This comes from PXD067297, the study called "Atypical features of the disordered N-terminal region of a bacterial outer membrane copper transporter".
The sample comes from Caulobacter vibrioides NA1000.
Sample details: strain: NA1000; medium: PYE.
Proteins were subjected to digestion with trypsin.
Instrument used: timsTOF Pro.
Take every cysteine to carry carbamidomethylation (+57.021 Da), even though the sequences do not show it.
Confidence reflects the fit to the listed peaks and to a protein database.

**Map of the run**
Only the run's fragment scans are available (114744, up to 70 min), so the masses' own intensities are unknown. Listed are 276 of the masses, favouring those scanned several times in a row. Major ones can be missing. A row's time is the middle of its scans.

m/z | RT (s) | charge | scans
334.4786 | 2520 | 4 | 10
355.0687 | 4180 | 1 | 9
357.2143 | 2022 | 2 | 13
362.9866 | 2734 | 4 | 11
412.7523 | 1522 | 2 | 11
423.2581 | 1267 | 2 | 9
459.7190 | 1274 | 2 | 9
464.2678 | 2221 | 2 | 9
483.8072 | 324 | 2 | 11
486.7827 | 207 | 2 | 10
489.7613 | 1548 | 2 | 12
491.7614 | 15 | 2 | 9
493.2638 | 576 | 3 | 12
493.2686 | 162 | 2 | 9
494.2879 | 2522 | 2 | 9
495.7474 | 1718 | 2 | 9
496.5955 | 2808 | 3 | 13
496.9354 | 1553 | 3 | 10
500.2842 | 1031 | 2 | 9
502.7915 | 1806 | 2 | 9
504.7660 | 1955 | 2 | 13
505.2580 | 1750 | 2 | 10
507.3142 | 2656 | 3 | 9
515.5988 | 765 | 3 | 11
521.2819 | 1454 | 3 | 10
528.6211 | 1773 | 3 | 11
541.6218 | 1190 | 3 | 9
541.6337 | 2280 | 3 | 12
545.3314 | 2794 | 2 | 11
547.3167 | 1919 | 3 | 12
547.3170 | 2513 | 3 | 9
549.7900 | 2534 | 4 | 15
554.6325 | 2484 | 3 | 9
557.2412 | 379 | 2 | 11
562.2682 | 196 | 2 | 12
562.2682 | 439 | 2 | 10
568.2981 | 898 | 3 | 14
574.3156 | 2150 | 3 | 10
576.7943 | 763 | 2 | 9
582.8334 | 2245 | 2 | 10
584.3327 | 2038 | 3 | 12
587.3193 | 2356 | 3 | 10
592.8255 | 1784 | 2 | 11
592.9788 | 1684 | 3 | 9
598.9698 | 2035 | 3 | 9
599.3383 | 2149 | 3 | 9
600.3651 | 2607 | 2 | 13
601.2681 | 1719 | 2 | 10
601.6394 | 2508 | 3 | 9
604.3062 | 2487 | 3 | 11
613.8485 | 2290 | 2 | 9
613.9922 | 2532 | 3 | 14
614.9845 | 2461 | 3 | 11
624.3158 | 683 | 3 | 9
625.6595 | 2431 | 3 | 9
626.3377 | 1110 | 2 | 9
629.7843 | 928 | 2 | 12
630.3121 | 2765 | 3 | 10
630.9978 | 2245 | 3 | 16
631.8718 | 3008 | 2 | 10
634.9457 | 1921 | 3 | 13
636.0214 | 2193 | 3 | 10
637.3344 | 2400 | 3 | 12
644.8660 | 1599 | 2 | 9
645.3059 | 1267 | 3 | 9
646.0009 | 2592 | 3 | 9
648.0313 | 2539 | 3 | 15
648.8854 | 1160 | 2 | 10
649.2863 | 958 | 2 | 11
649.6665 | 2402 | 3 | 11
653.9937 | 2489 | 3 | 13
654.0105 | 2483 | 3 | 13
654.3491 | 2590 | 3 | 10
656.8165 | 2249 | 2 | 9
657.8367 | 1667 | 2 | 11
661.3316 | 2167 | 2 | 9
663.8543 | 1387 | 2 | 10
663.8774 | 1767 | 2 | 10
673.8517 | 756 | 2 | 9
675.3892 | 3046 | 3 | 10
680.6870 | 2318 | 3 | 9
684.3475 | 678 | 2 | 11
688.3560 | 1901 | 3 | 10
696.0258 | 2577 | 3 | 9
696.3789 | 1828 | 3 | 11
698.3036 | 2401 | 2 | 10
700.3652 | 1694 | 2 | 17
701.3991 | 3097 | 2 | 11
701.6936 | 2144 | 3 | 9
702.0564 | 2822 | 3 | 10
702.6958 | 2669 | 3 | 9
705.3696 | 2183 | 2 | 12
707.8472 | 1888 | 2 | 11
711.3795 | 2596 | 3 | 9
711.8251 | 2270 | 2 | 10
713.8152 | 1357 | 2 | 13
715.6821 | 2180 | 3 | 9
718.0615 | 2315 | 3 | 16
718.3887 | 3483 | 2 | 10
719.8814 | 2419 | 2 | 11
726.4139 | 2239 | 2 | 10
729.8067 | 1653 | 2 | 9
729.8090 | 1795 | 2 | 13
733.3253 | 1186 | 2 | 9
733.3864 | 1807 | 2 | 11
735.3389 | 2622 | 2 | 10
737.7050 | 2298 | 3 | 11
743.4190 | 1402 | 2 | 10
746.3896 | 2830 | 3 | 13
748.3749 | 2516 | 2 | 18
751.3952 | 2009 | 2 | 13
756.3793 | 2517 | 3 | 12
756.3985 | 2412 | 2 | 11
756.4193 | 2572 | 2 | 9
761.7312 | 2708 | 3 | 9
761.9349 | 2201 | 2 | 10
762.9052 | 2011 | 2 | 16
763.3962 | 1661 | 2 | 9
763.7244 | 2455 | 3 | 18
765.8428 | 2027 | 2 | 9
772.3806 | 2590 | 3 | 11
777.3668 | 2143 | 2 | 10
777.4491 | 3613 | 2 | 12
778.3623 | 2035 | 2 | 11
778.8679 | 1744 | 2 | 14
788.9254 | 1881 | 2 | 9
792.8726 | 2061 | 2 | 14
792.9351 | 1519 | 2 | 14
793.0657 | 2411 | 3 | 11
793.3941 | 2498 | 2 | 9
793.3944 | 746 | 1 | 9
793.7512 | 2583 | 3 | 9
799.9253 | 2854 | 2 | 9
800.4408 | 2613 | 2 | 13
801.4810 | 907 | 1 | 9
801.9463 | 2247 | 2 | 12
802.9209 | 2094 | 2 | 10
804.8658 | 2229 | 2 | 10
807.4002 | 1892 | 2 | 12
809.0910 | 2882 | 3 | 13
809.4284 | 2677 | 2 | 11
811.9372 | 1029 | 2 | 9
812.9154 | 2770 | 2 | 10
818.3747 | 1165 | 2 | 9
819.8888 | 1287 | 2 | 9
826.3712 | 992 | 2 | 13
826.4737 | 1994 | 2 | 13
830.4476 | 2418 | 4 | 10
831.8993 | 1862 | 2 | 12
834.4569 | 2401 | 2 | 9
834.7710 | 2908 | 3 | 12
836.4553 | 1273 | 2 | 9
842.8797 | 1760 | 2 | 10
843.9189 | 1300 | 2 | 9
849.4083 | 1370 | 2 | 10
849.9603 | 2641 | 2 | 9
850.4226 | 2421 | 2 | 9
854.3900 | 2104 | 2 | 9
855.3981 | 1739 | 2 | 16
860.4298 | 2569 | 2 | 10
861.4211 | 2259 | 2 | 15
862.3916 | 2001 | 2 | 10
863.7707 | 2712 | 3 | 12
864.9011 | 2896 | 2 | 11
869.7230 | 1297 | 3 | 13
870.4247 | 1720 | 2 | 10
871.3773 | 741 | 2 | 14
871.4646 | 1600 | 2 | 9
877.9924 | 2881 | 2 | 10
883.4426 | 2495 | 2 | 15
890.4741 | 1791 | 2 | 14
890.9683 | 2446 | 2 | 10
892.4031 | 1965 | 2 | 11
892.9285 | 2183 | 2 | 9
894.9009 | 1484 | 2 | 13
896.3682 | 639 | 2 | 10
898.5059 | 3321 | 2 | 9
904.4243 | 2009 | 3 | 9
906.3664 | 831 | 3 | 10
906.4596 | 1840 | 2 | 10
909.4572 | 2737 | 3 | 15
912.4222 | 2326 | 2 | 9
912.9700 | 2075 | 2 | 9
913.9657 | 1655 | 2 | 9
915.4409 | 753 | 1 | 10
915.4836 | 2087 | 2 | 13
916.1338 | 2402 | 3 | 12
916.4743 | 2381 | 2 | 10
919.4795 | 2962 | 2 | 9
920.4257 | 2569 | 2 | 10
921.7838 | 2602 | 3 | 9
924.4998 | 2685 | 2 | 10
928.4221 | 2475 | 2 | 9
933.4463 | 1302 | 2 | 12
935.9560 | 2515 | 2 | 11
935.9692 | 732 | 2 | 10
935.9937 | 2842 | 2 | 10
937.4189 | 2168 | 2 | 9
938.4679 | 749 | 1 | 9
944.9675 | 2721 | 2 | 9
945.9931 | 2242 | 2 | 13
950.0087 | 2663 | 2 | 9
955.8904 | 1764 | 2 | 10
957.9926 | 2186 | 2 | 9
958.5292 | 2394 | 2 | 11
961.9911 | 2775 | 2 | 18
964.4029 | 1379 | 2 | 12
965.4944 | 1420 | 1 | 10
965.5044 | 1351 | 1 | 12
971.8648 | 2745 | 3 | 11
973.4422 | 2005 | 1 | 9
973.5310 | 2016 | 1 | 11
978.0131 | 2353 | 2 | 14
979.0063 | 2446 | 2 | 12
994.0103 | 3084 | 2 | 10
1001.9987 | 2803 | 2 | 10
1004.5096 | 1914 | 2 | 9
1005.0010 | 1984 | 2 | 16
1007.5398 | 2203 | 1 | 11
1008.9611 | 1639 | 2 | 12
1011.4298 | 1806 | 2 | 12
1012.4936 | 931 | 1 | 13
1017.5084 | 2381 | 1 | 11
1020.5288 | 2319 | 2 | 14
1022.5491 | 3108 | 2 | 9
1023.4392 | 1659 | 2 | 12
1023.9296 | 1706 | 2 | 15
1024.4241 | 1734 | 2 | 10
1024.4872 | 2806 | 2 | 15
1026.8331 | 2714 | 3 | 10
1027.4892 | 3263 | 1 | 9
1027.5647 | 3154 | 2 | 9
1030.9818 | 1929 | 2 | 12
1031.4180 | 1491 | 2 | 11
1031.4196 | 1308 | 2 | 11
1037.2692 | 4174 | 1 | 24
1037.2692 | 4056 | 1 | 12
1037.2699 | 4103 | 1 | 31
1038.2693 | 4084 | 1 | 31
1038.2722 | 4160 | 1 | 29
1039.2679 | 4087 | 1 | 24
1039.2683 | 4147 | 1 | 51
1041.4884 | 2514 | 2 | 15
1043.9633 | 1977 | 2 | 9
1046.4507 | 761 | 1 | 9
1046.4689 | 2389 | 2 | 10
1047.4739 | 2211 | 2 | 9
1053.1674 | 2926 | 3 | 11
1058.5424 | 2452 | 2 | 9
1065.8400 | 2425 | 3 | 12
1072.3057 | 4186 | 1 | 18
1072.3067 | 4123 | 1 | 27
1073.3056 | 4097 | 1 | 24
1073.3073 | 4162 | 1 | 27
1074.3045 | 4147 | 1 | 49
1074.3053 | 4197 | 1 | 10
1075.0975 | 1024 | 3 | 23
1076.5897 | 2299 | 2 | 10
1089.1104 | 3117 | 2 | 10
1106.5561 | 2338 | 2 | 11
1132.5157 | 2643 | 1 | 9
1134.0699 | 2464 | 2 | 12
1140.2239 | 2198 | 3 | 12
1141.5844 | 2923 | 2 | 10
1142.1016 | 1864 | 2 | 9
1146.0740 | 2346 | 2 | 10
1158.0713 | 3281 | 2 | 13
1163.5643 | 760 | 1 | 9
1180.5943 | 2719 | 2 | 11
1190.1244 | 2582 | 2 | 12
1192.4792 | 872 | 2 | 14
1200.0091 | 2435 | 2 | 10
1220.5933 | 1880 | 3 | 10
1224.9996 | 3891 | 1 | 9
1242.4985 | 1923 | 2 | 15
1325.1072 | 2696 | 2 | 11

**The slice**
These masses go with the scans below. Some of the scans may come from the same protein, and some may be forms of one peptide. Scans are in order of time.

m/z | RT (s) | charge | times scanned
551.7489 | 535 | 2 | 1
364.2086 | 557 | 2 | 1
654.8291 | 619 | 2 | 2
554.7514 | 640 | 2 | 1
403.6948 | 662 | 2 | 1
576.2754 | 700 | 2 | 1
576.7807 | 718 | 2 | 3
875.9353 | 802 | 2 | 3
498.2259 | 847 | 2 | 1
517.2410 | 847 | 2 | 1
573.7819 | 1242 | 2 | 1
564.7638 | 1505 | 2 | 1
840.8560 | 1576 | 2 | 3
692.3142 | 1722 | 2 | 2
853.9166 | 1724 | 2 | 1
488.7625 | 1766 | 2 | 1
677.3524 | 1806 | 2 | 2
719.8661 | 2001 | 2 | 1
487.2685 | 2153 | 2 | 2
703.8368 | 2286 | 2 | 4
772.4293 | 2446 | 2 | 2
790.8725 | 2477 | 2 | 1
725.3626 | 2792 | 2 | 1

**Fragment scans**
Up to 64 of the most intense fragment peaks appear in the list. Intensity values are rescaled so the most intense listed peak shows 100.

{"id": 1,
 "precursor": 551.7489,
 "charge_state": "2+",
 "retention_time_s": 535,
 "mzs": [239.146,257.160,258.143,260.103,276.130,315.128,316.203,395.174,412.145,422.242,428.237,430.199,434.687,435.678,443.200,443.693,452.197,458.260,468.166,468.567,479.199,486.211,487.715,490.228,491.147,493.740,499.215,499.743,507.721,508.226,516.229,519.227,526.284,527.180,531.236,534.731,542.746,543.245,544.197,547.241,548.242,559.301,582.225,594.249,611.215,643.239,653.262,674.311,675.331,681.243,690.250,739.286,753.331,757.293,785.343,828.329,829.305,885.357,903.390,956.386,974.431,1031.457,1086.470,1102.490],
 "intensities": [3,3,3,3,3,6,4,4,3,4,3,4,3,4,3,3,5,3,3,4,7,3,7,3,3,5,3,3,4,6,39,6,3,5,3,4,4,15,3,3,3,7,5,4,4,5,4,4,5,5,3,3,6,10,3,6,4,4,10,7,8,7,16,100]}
Top hit: AGADNDHFQK - 99%
Protein: Octaprenyl diphosphate synthase (CCNA_02198, A0A0H3C986)
Matched peaks: y2-H2O 257.160; y2-NH3 258.143; b4 315.128; b5-NH3 412.145; y3 422.242; y7-H2O++ 443.200; y7-NH3++ 443.693; y7++ 452.197; y8-NH3++ 479.199; y8++ 487.715; y9-NH3++ 507.721; y9++ 516.229; b6-NH3 527.180; precursor-H2O++ 542.746; precursor-NH3++ 543.245; b6 544.197; y4 559.301; b8 828.329; y7 903.390; b9 956.386; y8 974.431; y9 1031.457; precursor 1102.490

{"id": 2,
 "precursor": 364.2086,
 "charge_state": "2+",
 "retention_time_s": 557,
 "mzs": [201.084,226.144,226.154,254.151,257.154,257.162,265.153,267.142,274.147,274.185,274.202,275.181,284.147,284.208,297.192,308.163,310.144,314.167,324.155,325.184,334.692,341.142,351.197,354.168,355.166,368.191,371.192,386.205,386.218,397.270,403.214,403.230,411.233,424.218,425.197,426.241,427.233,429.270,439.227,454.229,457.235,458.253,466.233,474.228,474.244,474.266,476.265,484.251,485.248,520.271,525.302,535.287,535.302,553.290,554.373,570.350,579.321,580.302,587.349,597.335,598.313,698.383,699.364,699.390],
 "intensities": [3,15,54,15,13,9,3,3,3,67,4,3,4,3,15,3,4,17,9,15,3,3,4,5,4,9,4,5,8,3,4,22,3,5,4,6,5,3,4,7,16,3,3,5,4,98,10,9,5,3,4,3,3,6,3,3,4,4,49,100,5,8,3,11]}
Top hit: PVGPTTR - 60%
Matched peaks: a3 226.154; b3 254.151; b4 351.197; y4-NH3 457.235; y4 474.266; a6 525.302; b6-H2O 535.287; b6 553.290

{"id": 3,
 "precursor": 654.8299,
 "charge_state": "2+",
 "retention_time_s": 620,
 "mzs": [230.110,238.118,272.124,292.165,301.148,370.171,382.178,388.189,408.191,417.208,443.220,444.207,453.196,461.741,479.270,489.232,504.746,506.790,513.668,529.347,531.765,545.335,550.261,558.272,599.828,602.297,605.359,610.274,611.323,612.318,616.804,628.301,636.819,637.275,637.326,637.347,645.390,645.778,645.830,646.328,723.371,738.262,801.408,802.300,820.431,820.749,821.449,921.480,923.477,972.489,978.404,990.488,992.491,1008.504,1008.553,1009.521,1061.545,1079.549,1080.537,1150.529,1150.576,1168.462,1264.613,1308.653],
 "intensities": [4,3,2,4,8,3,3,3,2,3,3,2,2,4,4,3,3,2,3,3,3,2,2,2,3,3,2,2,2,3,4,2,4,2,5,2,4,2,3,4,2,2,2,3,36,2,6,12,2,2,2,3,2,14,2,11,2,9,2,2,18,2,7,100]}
Top hit: SAAASTPQEYKR - 99%
Protein: Pentapeptide repeat protein (CCNA_02343, A0A0H3C8U2)
Matched peaks: b3 230.110; b4 301.148; b5-H2O 370.171; b5 388.189; b6 489.232; y9-NH3++ 531.765; y11++ 611.323; precursor-H2O++ 645.830; precursor-NH3++ 646.328; y5 723.371; y6 820.431; y7 921.480; y8-H2O 990.488; y8 1008.504; y9-H2O 1061.545; y9 1079.549; y10 1150.576; precursor 1308.653

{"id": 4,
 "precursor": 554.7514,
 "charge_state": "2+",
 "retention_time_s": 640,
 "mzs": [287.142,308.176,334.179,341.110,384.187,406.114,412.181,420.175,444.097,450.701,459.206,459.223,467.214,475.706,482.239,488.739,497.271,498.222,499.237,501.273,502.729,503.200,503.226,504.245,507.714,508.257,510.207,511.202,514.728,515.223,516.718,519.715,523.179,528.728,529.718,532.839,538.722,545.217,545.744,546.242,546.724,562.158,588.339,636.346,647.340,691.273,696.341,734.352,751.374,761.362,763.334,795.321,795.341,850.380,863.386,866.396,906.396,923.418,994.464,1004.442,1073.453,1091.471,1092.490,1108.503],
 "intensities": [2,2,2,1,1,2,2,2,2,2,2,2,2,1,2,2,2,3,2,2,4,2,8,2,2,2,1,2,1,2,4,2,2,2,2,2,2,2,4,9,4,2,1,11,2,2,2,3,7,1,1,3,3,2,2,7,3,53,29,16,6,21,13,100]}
Top hit: NAGDDFREGK - 99%
Protein: Octaprenyl diphosphate synthase (CCNA_02198, A0A0H3C986)
Matched peaks: b4-NH3 341.110; precursor-H2O++ 545.744; precursor-NH3++ 546.242; y5 636.346; y6-NH3 734.352; y6 751.374; y7 866.396; y8-NH3 906.396; y8 923.418; y9 994.464; precursor 1108.503

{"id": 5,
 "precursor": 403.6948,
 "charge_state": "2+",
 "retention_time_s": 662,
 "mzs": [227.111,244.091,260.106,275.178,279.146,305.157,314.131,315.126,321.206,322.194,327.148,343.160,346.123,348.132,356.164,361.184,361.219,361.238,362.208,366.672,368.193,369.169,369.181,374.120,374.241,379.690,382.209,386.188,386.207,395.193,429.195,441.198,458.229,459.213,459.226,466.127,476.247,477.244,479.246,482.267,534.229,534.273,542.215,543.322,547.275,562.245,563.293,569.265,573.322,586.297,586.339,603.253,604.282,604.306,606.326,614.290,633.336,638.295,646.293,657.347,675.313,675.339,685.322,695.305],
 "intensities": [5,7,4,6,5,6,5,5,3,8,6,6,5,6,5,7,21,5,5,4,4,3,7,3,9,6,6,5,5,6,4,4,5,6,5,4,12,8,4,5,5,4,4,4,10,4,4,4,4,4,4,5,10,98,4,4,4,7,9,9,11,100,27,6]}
Top hit: MAGADVSR - 99%
Protein: Pentapeptide repeat protein (CCNA_02343, A0A0H3C8U2)
Matched peaks: internal-GAD 244.091; b3 260.106; internal-GADV 343.160; y3 361.219; y4-H2O 458.229; y4-NH3 459.226; y4 476.247; y5 547.275; y6-H2O 586.297; y6 604.306; y7 675.339

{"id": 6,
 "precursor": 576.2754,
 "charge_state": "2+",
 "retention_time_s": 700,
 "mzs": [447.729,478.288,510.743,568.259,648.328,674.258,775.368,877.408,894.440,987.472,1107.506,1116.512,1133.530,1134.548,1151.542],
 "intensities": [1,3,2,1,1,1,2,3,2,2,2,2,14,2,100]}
Top hit: EQTEADFRR - 90%
Protein: Octaprenyl diphosphate synthase (CCNA_02198, A0A0H3C986)
Matched peaks: y7++ 447.729; y3 478.288; b6 674.258; y7-NH3 877.408; y7 894.440; precursor 1151.542

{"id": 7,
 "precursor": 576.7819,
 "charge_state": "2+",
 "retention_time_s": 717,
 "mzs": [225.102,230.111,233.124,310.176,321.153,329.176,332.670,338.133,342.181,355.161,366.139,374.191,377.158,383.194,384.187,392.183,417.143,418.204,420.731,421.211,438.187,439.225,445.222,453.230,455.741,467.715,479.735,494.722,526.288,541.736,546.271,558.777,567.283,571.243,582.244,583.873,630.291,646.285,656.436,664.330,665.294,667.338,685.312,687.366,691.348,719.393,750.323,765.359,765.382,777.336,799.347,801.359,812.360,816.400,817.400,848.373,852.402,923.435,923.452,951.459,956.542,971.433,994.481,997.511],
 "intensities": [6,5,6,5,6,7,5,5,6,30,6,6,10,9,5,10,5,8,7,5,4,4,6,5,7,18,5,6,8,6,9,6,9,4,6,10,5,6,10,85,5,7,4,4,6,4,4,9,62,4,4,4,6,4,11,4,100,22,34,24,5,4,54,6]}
Relative to scan 3, this peptide measures about 156.10 Da lighter. The peaks in common include that scan's b3. Moved by the same mass: that scan's y5 to 567.283 (y4 here), y6 to 664.330 (y5 here), y7 to 765.382 (y6 here), y8 to 852.402 (y7 here), y9 to 923.452 (y8 here).
Top hit: SAAASTPQEYK - 99%
Protein: Pentapeptide repeat protein (CCNA_02343, A0A0H3C8U2)
Matched peaks: b3 230.111; y2 310.176; y5++ 332.670; internal-PQE 355.161; y6-H2O++ 374.191; y6++ 383.194; y3-H2O 421.211; y3 439.225; y8-H2O++ 453.230; y4 567.283; y5 664.330; y6 765.382; y7 852.402; y8 923.452; y9 994.481

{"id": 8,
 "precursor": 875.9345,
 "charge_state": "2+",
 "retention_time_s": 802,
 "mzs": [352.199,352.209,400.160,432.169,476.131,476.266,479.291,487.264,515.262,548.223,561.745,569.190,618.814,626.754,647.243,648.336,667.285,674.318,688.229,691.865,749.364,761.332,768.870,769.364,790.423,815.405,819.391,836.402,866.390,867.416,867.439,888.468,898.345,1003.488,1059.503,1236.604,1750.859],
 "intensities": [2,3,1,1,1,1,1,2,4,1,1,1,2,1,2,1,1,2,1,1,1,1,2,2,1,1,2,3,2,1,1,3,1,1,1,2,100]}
Top hit: LTHYPHQLSGGEQQR - 90%
Protein: ABC transporter ATP-binding protein (CCNA_01835, A0A0H3CAF2)
Matched peaks: b3 352.199; a4 487.264; b4 515.262; y11++ 618.814; y6 674.318; b6 749.364; y13++ 768.870; y14++ 819.391; precursor-NH3++ 867.416; y11 1236.604; precursor 1750.859

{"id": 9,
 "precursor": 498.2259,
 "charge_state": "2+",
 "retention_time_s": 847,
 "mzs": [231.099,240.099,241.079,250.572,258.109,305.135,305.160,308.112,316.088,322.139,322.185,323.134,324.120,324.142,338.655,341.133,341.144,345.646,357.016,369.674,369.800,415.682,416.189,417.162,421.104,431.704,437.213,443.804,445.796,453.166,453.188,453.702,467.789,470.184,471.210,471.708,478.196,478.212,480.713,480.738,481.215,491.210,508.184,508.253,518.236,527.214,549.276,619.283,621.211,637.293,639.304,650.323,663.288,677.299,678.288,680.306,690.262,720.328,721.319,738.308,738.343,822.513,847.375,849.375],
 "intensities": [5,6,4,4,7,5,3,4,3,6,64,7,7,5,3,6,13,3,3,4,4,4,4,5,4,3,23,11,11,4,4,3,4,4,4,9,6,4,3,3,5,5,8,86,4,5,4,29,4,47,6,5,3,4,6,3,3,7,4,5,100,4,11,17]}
Against scan 6, this peptide measures about 156.10 Da lighter. Moved by the same mass, divided by the ion's charge: that scan's y3 to 322.185 (y2 here), y7 to 738.343 (y6 here), y7++ to 369.674 (y6++ here).
Top hit: EQTEADFR - 99%
Protein: Octaprenyl diphosphate synthase (CCNA_02198, A0A0H3C986)
Matched peaks: internal-TE 231.099; b2-H2O 240.099; b2-NH3 241.079; b2 258.109; y2-NH3 305.160; y2 322.185; b3-H2O 341.144; y6++ 369.674; internal-TEAD 417.162; y3 437.213; b4-H2O 470.184; y4 508.253; y5-H2O 619.283; y5 637.293; y6-H2O 720.328; y6-NH3 721.319; y6 738.343; y7-NH3 849.375

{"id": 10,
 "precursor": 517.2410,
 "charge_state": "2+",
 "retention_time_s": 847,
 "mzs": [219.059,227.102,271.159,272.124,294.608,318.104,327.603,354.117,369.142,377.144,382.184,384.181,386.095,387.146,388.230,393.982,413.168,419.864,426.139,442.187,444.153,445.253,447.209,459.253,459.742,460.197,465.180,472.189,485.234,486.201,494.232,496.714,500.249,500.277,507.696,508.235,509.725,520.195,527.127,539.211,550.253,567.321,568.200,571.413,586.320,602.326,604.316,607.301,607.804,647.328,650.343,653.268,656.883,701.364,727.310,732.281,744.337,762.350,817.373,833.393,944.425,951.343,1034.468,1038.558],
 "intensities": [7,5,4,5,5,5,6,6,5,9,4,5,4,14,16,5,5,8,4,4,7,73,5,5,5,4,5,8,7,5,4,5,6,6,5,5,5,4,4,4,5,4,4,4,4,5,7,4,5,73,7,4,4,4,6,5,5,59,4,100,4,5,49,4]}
Top hit: AEADMAGVNR - 99%
Protein: Octaprenyl diphosphate synthase (CCNA_02198, A0A0H3C986)
Matched peaks: b3 272.124; b4-H2O 369.142; b4 387.146; y3 388.230; y4 445.253; precursor-H2O++ 508.235; y6 647.328; b8-H2O 727.310; y7-H2O 744.337; y7 762.350; y8 833.393; y9-H2O 944.425

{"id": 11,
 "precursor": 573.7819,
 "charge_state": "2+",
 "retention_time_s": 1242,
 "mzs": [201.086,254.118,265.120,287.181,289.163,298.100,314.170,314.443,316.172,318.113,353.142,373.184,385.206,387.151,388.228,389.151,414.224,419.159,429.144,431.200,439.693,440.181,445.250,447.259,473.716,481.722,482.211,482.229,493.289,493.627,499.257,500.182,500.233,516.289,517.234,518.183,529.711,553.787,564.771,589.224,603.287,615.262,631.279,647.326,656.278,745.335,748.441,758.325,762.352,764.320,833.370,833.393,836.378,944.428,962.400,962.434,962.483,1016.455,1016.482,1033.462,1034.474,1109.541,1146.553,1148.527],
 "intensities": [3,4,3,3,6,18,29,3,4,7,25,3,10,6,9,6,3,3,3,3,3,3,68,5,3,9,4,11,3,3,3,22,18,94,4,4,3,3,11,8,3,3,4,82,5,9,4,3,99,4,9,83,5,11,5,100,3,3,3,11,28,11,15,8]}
Against scan 10, this peptide measures about 113.08 Da heavier. Recurring here: scan 10's y3, y4, y6, y7 and y8. Moved by the same mass: scan 10's b3 to 385.206 (b4 here), b4 to 500.233 (b5 here).
Top hit: LAEADMAGVNR - 99%
Protein: Octaprenyl diphosphate synthase (CCNA_02198, A0A0H3C986)
Matched peaks: internal-AE 201.086; y2 289.163; b3 314.170; internal-ADM 318.113; b4 385.206; internal-AEAD 387.151; y3 388.228; internal-ADMA 389.151; y4 445.250; y9++ 481.722; b5-H2O 482.229; y5-NH3 499.257; b5 500.233; y5 516.289; y10++ 517.234; precursor-H2O++ 564.771; b6 631.279; y6 647.326; y7-NH3 745.335; y7 762.352; y8 833.393; y9-H2O 944.428; y9 962.434; y10-NH3 1016.455; y10 1033.462; precursor 1146.553

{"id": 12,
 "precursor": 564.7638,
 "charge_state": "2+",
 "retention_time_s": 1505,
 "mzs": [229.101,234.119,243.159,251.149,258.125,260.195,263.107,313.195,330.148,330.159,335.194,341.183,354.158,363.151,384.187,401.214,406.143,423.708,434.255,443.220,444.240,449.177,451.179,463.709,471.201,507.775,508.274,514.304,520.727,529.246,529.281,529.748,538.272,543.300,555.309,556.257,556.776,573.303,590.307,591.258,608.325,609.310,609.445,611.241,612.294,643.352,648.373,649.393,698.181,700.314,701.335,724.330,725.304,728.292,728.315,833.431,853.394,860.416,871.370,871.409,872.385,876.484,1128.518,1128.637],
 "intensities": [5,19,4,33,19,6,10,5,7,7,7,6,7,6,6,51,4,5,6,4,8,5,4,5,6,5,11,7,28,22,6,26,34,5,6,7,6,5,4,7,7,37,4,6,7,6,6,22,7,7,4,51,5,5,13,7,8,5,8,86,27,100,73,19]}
Top hit: AWFDAHPER - 99%
Protein: Uncharacterized protein (CCNA_01135, A0A0H3C776)
Matched peaks: b2 258.125; y6-NH3++ 354.158; y3-NH3 384.187; y3 401.214; internal-FDAH 471.201; y8-NH3++ 520.727; y8++ 529.246; y8++ isotope 529.748; y4 538.272; precursor-NH3++ 556.257; b5 591.258; y5 609.310; y6 724.330; b6 728.315; y7-H2O 853.394; y7 871.409; precursor 1128.518

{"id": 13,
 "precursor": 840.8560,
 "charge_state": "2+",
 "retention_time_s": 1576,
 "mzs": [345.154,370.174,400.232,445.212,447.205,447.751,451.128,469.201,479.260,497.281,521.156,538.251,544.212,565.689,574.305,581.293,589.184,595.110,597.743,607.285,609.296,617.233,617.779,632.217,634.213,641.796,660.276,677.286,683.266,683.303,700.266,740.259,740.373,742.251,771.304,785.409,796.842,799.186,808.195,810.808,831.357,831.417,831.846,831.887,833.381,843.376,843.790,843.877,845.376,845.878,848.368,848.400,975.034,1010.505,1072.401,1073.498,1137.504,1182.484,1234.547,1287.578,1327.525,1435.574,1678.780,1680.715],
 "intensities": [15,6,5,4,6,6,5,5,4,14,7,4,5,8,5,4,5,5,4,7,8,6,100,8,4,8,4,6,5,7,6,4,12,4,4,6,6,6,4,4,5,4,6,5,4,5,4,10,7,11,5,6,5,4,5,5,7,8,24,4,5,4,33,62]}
Top hit: EGEMPPEAACAEAYR - 90%
Protein: Regulator of CtrA degradation RcdA (rcdA, A0A0H3CD07)
Matched peaks: y8-H2O++ 447.205; y4 538.251; b5 544.212; y5 609.296; y11++ 617.779; y12++ 683.303; precursor-H2O++ 831.846; b10 1072.401; y10 1137.504; y11 1234.547

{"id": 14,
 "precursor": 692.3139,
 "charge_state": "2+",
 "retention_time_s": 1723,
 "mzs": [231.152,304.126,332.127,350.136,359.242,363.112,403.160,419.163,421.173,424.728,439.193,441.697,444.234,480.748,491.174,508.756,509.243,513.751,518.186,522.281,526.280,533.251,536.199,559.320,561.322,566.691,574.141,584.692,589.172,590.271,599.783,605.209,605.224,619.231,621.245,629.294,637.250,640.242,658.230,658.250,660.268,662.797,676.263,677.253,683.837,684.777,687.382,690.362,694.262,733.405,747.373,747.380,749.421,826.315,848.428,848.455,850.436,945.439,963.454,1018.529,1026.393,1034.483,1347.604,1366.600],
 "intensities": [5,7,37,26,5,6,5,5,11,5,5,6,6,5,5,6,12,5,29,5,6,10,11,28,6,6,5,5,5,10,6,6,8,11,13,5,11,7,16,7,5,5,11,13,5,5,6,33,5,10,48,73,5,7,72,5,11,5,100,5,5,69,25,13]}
Top hit: EGYADTGMEAIAR - 99%
Protein: TetR-family transcriptional regulator (CCNA_00967, A0A0H3C628)
Matched peaks: b3-H2O 332.127; b3 350.136; y3 359.242; b4-H2O 403.160; internal-TGME 419.163; b4 421.173; y10-NH3++ 509.243; b5-H2O 518.186; b5 536.199; y5 559.320; y11-H2O++ 590.271; b6-H2O 619.231; b6 637.250; b7-H2O 676.263; y6 690.362; b7 694.262; y7 747.380; y8 848.428; y9-H2O 945.439; y9 963.454; y10 1034.483

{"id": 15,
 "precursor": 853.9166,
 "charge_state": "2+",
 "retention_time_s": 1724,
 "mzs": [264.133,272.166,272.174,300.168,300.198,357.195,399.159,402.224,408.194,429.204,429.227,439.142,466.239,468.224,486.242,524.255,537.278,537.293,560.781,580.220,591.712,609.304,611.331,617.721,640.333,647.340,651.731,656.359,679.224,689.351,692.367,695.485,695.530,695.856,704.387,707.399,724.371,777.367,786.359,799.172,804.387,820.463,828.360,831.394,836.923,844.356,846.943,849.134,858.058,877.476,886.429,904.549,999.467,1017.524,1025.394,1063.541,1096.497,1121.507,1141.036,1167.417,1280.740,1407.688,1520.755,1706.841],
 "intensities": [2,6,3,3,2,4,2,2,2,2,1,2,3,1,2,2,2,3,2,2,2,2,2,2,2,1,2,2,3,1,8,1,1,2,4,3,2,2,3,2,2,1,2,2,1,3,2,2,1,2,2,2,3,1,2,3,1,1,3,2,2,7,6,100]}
Top hit: WIETGGGEGKPSVFDK - 90%
Protein: Pentapeptide repeat protein (CCNA_02343, A0A0H3C8U2)
Matched peaks: a2 272.174; b2 300.168; y11++ 560.781; y6 692.367; y7 820.463; y8 877.476; y10 1063.541; y14 1407.688; y15 1520.755; precursor 1706.841

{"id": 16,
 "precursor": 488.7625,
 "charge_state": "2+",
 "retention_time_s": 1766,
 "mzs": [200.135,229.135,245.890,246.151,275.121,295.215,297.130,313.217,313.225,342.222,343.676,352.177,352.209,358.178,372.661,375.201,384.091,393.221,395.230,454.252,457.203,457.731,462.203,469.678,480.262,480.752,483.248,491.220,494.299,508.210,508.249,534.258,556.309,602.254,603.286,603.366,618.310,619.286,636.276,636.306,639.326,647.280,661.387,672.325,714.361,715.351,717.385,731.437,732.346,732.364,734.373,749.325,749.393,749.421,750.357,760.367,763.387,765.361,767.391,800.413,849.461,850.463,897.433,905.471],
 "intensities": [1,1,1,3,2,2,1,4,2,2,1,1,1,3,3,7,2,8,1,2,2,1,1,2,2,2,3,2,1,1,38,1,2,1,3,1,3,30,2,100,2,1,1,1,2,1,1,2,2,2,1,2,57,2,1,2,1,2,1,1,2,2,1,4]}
Top hit: AGVIQDFAR - 99%
Protein: Regulator of CtrA degradation RcdA (rcdA, A0A0H3CD07)
Matched peaks: y6++ 375.201; y3 393.221; y4-NH3 491.220; y4 508.249; y5-H2O 618.310; y5-NH3 619.286; y5 636.306; y6-NH3 732.364; y6 749.393; y8 905.471

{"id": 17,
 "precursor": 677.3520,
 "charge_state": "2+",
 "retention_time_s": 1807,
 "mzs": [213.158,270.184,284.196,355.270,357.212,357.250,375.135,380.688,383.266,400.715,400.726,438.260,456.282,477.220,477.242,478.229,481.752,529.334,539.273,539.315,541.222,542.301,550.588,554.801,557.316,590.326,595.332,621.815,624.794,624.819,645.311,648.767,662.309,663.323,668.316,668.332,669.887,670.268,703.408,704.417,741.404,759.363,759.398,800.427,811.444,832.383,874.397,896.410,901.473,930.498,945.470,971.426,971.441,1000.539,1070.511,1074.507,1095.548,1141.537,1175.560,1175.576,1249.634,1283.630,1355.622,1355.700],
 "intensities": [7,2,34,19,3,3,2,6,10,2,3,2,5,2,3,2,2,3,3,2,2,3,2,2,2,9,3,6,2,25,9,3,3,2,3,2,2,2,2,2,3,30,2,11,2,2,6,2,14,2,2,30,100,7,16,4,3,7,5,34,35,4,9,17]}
Top hit: LVAVPDPTAEADR - 99%
Protein: Uncharacterized protein (CCNA_01135, A0A0H3C776)
Matched peaks: b2 213.158; b3 284.196; a4 355.270; b4 383.266; y9-H2O++ 477.220; y6 662.309; y7 759.363; y8 874.397; y9 971.441; y10 1070.511; y11 1141.537
Probable co-eluting peptide: METGM[Oxidation]SLLNSTR, charge 2, m/z 678.32; its peaks: y4 477.242; y5 590.326; y6 703.408; y10 1095.548

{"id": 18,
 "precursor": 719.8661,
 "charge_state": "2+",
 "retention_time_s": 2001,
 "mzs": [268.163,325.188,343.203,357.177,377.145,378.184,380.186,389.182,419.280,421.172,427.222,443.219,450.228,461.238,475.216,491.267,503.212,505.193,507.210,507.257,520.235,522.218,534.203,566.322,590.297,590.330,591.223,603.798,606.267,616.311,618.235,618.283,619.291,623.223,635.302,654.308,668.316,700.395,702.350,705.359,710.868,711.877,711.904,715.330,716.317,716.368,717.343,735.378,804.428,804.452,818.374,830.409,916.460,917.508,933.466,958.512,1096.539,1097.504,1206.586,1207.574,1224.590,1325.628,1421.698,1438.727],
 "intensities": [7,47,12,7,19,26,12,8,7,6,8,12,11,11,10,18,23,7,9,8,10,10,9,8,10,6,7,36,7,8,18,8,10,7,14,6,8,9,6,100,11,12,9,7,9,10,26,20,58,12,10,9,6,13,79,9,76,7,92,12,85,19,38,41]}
Top hit: LTQYEVDVICAK - 99%
Protein: Pentapeptide repeat protein (CCNA_02343, A0A0H3C8U2)
Matched peaks: b3-H2O 325.188; b3 343.203; y3 378.184; internal-QYE 421.172; y4 491.267; internal-YEVD 507.210; internal-TQYE 522.218; y5 590.330; y10-H2O++ 603.798; b5-NH3 618.283; b5 635.302; y11-H2O++ 654.308; y6 705.359; precursor-H2O++ 710.868; b6-H2O 716.368; b6-NH3 717.343; y7 804.428; y8-NH3 916.460; y8 933.466; y9 1096.539; y10-H2O 1206.586; y10-NH3 1207.574; y10 1224.590; y11 1325.628; precursor 1438.727

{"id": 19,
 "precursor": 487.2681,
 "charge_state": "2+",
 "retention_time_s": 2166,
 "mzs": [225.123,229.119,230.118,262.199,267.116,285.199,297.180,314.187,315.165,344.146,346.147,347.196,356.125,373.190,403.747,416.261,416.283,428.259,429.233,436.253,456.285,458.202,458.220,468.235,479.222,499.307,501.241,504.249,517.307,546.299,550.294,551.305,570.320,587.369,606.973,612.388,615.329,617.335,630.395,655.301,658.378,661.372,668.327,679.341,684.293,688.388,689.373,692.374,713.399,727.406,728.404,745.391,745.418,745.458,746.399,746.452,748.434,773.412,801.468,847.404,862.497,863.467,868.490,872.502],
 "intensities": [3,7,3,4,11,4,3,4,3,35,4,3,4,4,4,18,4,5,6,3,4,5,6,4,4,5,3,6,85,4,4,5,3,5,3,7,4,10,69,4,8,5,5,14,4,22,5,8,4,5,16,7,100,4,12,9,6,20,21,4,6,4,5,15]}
Top hit: DLDLTGAIR - 99%
Protein: Pentapeptide repeat protein (CCNA_02343, A0A0H3C8U2)
Matched peaks: b2 229.119; b3 344.146; y4 416.261; y5-H2O 499.307; y5 517.307; y6-H2O 612.388; y6 630.395; b7-H2O 668.327; y7-H2O 727.406; y7-NH3 728.404; y7 745.418

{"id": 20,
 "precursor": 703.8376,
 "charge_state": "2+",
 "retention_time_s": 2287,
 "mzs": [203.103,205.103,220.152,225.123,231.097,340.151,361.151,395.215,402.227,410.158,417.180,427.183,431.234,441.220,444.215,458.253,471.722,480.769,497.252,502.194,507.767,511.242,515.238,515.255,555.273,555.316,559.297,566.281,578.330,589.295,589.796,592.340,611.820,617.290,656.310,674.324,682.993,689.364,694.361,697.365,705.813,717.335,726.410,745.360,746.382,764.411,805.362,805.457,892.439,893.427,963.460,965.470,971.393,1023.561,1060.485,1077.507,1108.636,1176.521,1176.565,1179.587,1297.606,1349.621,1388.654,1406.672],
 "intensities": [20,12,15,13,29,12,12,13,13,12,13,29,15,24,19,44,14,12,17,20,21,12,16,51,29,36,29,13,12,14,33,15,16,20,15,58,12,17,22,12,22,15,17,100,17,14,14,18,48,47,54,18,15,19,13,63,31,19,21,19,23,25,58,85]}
Top hit: TEVNAFADTPWR - 99%
Protein: Regulator of CtrA degradation RcdA (rcdA, A0A0H3CD07)
Matched peaks: a2 203.103; b2 231.097; b4-NH3 427.183; y3-NH3 441.220; b4 444.215; y3 458.253; b5 515.238; y4 559.297; y5-H2O 656.310; y5 674.324; y6 745.360; y7 892.439; y8 963.460; y9-NH3 1060.485; y9 1077.507; y10 1176.565; precursor 1406.672

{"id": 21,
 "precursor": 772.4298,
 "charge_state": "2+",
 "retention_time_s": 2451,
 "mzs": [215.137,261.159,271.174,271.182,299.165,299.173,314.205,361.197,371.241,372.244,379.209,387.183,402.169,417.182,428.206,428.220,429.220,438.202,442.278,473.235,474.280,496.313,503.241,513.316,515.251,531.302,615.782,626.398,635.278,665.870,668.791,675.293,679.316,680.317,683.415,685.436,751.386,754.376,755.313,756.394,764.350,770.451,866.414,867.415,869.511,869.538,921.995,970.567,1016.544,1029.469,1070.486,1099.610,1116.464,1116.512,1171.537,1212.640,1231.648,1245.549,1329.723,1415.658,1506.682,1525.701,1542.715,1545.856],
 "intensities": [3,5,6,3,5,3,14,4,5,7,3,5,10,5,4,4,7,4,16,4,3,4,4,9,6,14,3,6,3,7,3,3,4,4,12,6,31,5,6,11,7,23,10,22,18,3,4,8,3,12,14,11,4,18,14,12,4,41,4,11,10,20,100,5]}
Top hit: TIVMETVSGIAAPVR - 99%
Protein: TetR-family transcriptional regulator (CCNA_00967, A0A0H3C628)
Matched peaks: b2 215.137; b3 314.205; y3 371.241; y4 442.278; y5 513.316; y6 626.398; y7 683.415; b7-H2O 756.394; y8 770.451; y9 869.511; y10 970.567; y11 1099.610; y12-H2O 1212.640; y13 1329.723
Probable co-eluting peptide: GAGIESYDGYGLWR, charge 2, m/z 772.36; its peaks: b4 299.173; y2 361.197; y3 474.280; y4 531.302; y6 751.386; y7 866.414; y9 1116.512; y10 1245.549; y12 1415.658

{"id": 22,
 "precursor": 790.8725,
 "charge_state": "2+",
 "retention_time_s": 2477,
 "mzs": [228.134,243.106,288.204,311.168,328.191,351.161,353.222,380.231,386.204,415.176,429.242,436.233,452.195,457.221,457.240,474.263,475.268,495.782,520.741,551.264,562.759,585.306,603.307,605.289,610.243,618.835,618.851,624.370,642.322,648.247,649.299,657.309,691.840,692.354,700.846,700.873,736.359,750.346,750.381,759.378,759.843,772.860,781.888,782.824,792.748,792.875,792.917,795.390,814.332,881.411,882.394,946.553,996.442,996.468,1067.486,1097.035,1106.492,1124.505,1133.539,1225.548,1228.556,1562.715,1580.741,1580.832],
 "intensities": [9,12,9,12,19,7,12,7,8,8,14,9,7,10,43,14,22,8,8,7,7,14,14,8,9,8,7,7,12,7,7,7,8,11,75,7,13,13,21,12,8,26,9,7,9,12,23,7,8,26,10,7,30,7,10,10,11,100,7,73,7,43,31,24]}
Top hit: GANLTGADMFEADLR - 99%
Protein: Pentapeptide repeat protein (CCNA_02343, A0A0H3C8U2)
Matched peaks: b3 243.106; y2 288.204; y3-NH3 386.204; a5 429.242; b5 457.240; y4 474.263; y10++ 562.759; b7 585.306; y5 603.307; y6 750.381; b9-NH3 814.332; y7 881.411; y8 996.442; y9 1067.486; y10-H2O 1106.492; y10 1124.505; y11 1225.548; precursor 1580.741

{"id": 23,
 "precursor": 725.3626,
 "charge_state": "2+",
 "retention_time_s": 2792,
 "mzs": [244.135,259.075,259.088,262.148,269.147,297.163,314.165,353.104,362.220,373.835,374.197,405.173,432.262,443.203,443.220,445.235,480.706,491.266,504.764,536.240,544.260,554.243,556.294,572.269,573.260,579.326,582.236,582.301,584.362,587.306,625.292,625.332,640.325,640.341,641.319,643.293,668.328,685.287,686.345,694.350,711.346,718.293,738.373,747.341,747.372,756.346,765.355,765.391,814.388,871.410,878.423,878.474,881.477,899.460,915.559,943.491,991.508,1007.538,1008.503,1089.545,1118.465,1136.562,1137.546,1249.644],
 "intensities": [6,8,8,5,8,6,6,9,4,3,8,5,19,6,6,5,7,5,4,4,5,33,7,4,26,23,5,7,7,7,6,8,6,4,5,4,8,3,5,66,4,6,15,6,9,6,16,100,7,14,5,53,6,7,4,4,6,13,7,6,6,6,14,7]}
Top hit: EALEELADFAVSR - 99%
Protein: Octaprenyl diphosphate synthase (CCNA_02198, A0A0H3C986)
Matched peaks: y2 262.148; b3 314.165; y7-H2O++ 374.197; y4 432.262; b4 443.220; b5-H2O 554.243; y5 579.326; y11++ 625.332; y6 694.350; b7-H2O 738.373; y7-H2O 747.372; y7 765.391; b8 871.410; y8 878.474; y10 1136.562; y11 1249.644

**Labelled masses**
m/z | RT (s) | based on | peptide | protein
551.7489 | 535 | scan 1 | AGADNDHFQK | Octaprenyl diphosphate synthase (A0A0H3C986)
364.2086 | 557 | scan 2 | PVGPTTR (uncertain) | -
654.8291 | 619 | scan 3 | SAAASTPQEYKR | Pentapeptide repeat protein (A0A0H3C8U2)
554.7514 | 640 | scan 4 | NAGDDFREGK | Octaprenyl diphosphate synthase (A0A0H3C986)
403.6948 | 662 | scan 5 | MAGADVSR | Pentapeptide repeat protein (A0A0H3C8U2)
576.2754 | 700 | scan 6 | EQTEADFRR | Octaprenyl diphosphate synthase (A0A0H3C986)
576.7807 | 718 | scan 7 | SAAASTPQEYK | Pentapeptide repeat protein (A0A0H3C8U2)
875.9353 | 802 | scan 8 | LTHYPHQLSGGEQQR | ABC transporter ATP-binding protein (A0A0H3CAF2)
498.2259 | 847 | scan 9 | EQTEADFR | Octaprenyl diphosphate synthase (A0A0H3C986)
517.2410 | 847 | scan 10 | AEADMAGVNR | Octaprenyl diphosphate synthase (A0A0H3C986)
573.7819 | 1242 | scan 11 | LAEADMAGVNR | Octaprenyl diphosphate synthase (A0A0H3C986)
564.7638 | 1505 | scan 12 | AWFDAHPER | Uncharacterized protein (A0A0H3C776)
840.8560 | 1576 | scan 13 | EGEMPPEAACAEAYR | rcdA
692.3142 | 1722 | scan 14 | EGYADTGMEAIAR | TetR-family transcriptional regulator (A0A0H3C628)
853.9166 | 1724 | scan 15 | WIETGGGEGKPSVFDK | Pentapeptide repeat protein (A0A0H3C8U2)
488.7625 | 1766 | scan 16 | AGVIQDFAR | rcdA
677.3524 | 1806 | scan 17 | LVAVPDPTAEADR | Uncharacterized protein (A0A0H3C776)
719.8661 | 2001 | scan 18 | LTQYEVDVICAK | Pentapeptide repeat protein (A0A0H3C8U2)
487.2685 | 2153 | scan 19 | DLDLTGAIR | Pentapeptide repeat protein (A0A0H3C8U2)
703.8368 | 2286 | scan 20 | TEVNAFADTPWR | rcdA
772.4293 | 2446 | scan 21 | TIVMETVSGIAAPVR | TetR-family transcriptional regulator (A0A0H3C628)
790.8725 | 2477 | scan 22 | GANLTGADMFEADLR | Pentapeptide repeat protein (A0A0H3C8U2)
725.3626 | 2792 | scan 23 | EALEELADFAVSR | Octaprenyl diphosphate synthase (A0A0H3C986)

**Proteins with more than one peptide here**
- Scans 1, 4, 6, 9, 10, 11 and 23: 7 peptides of Octaprenyl diphosphate synthase (CCNA_02198, A0A0H3C986). These scans cover residues 21-31, 71-80, 238-247, 275-283 and 322-334 of its 336 residues.
- Scans 3, 5, 7, 15, 18, 19 and 22: 7 peptides of Pentapeptide repeat protein (CCNA_02343, A0A0H3C8U2). These scans cover residues 2-25, 108-122, 260-275, 384-391 and 401-409 of its 419 residues.
- Scans 12 and 17: 2 peptides of Uncharacterized protein (CCNA_01135, A0A0H3C776). These scans cover residues 9-30 of its 105 residues.
- Scans 13, 16 and 20: 3 peptides of Regulator of CtrA degradation RcdA (rcdA, A0A0H3CD07). These scans cover residues 2-22 and 89-103 of its 169 residues.
- Scans 14 and 21: 2 peptides of TetR-family transcriptional regulator (CCNA_00967, A0A0H3C628). These scans cover residues 28-40 and 62-76 of its 206 residues.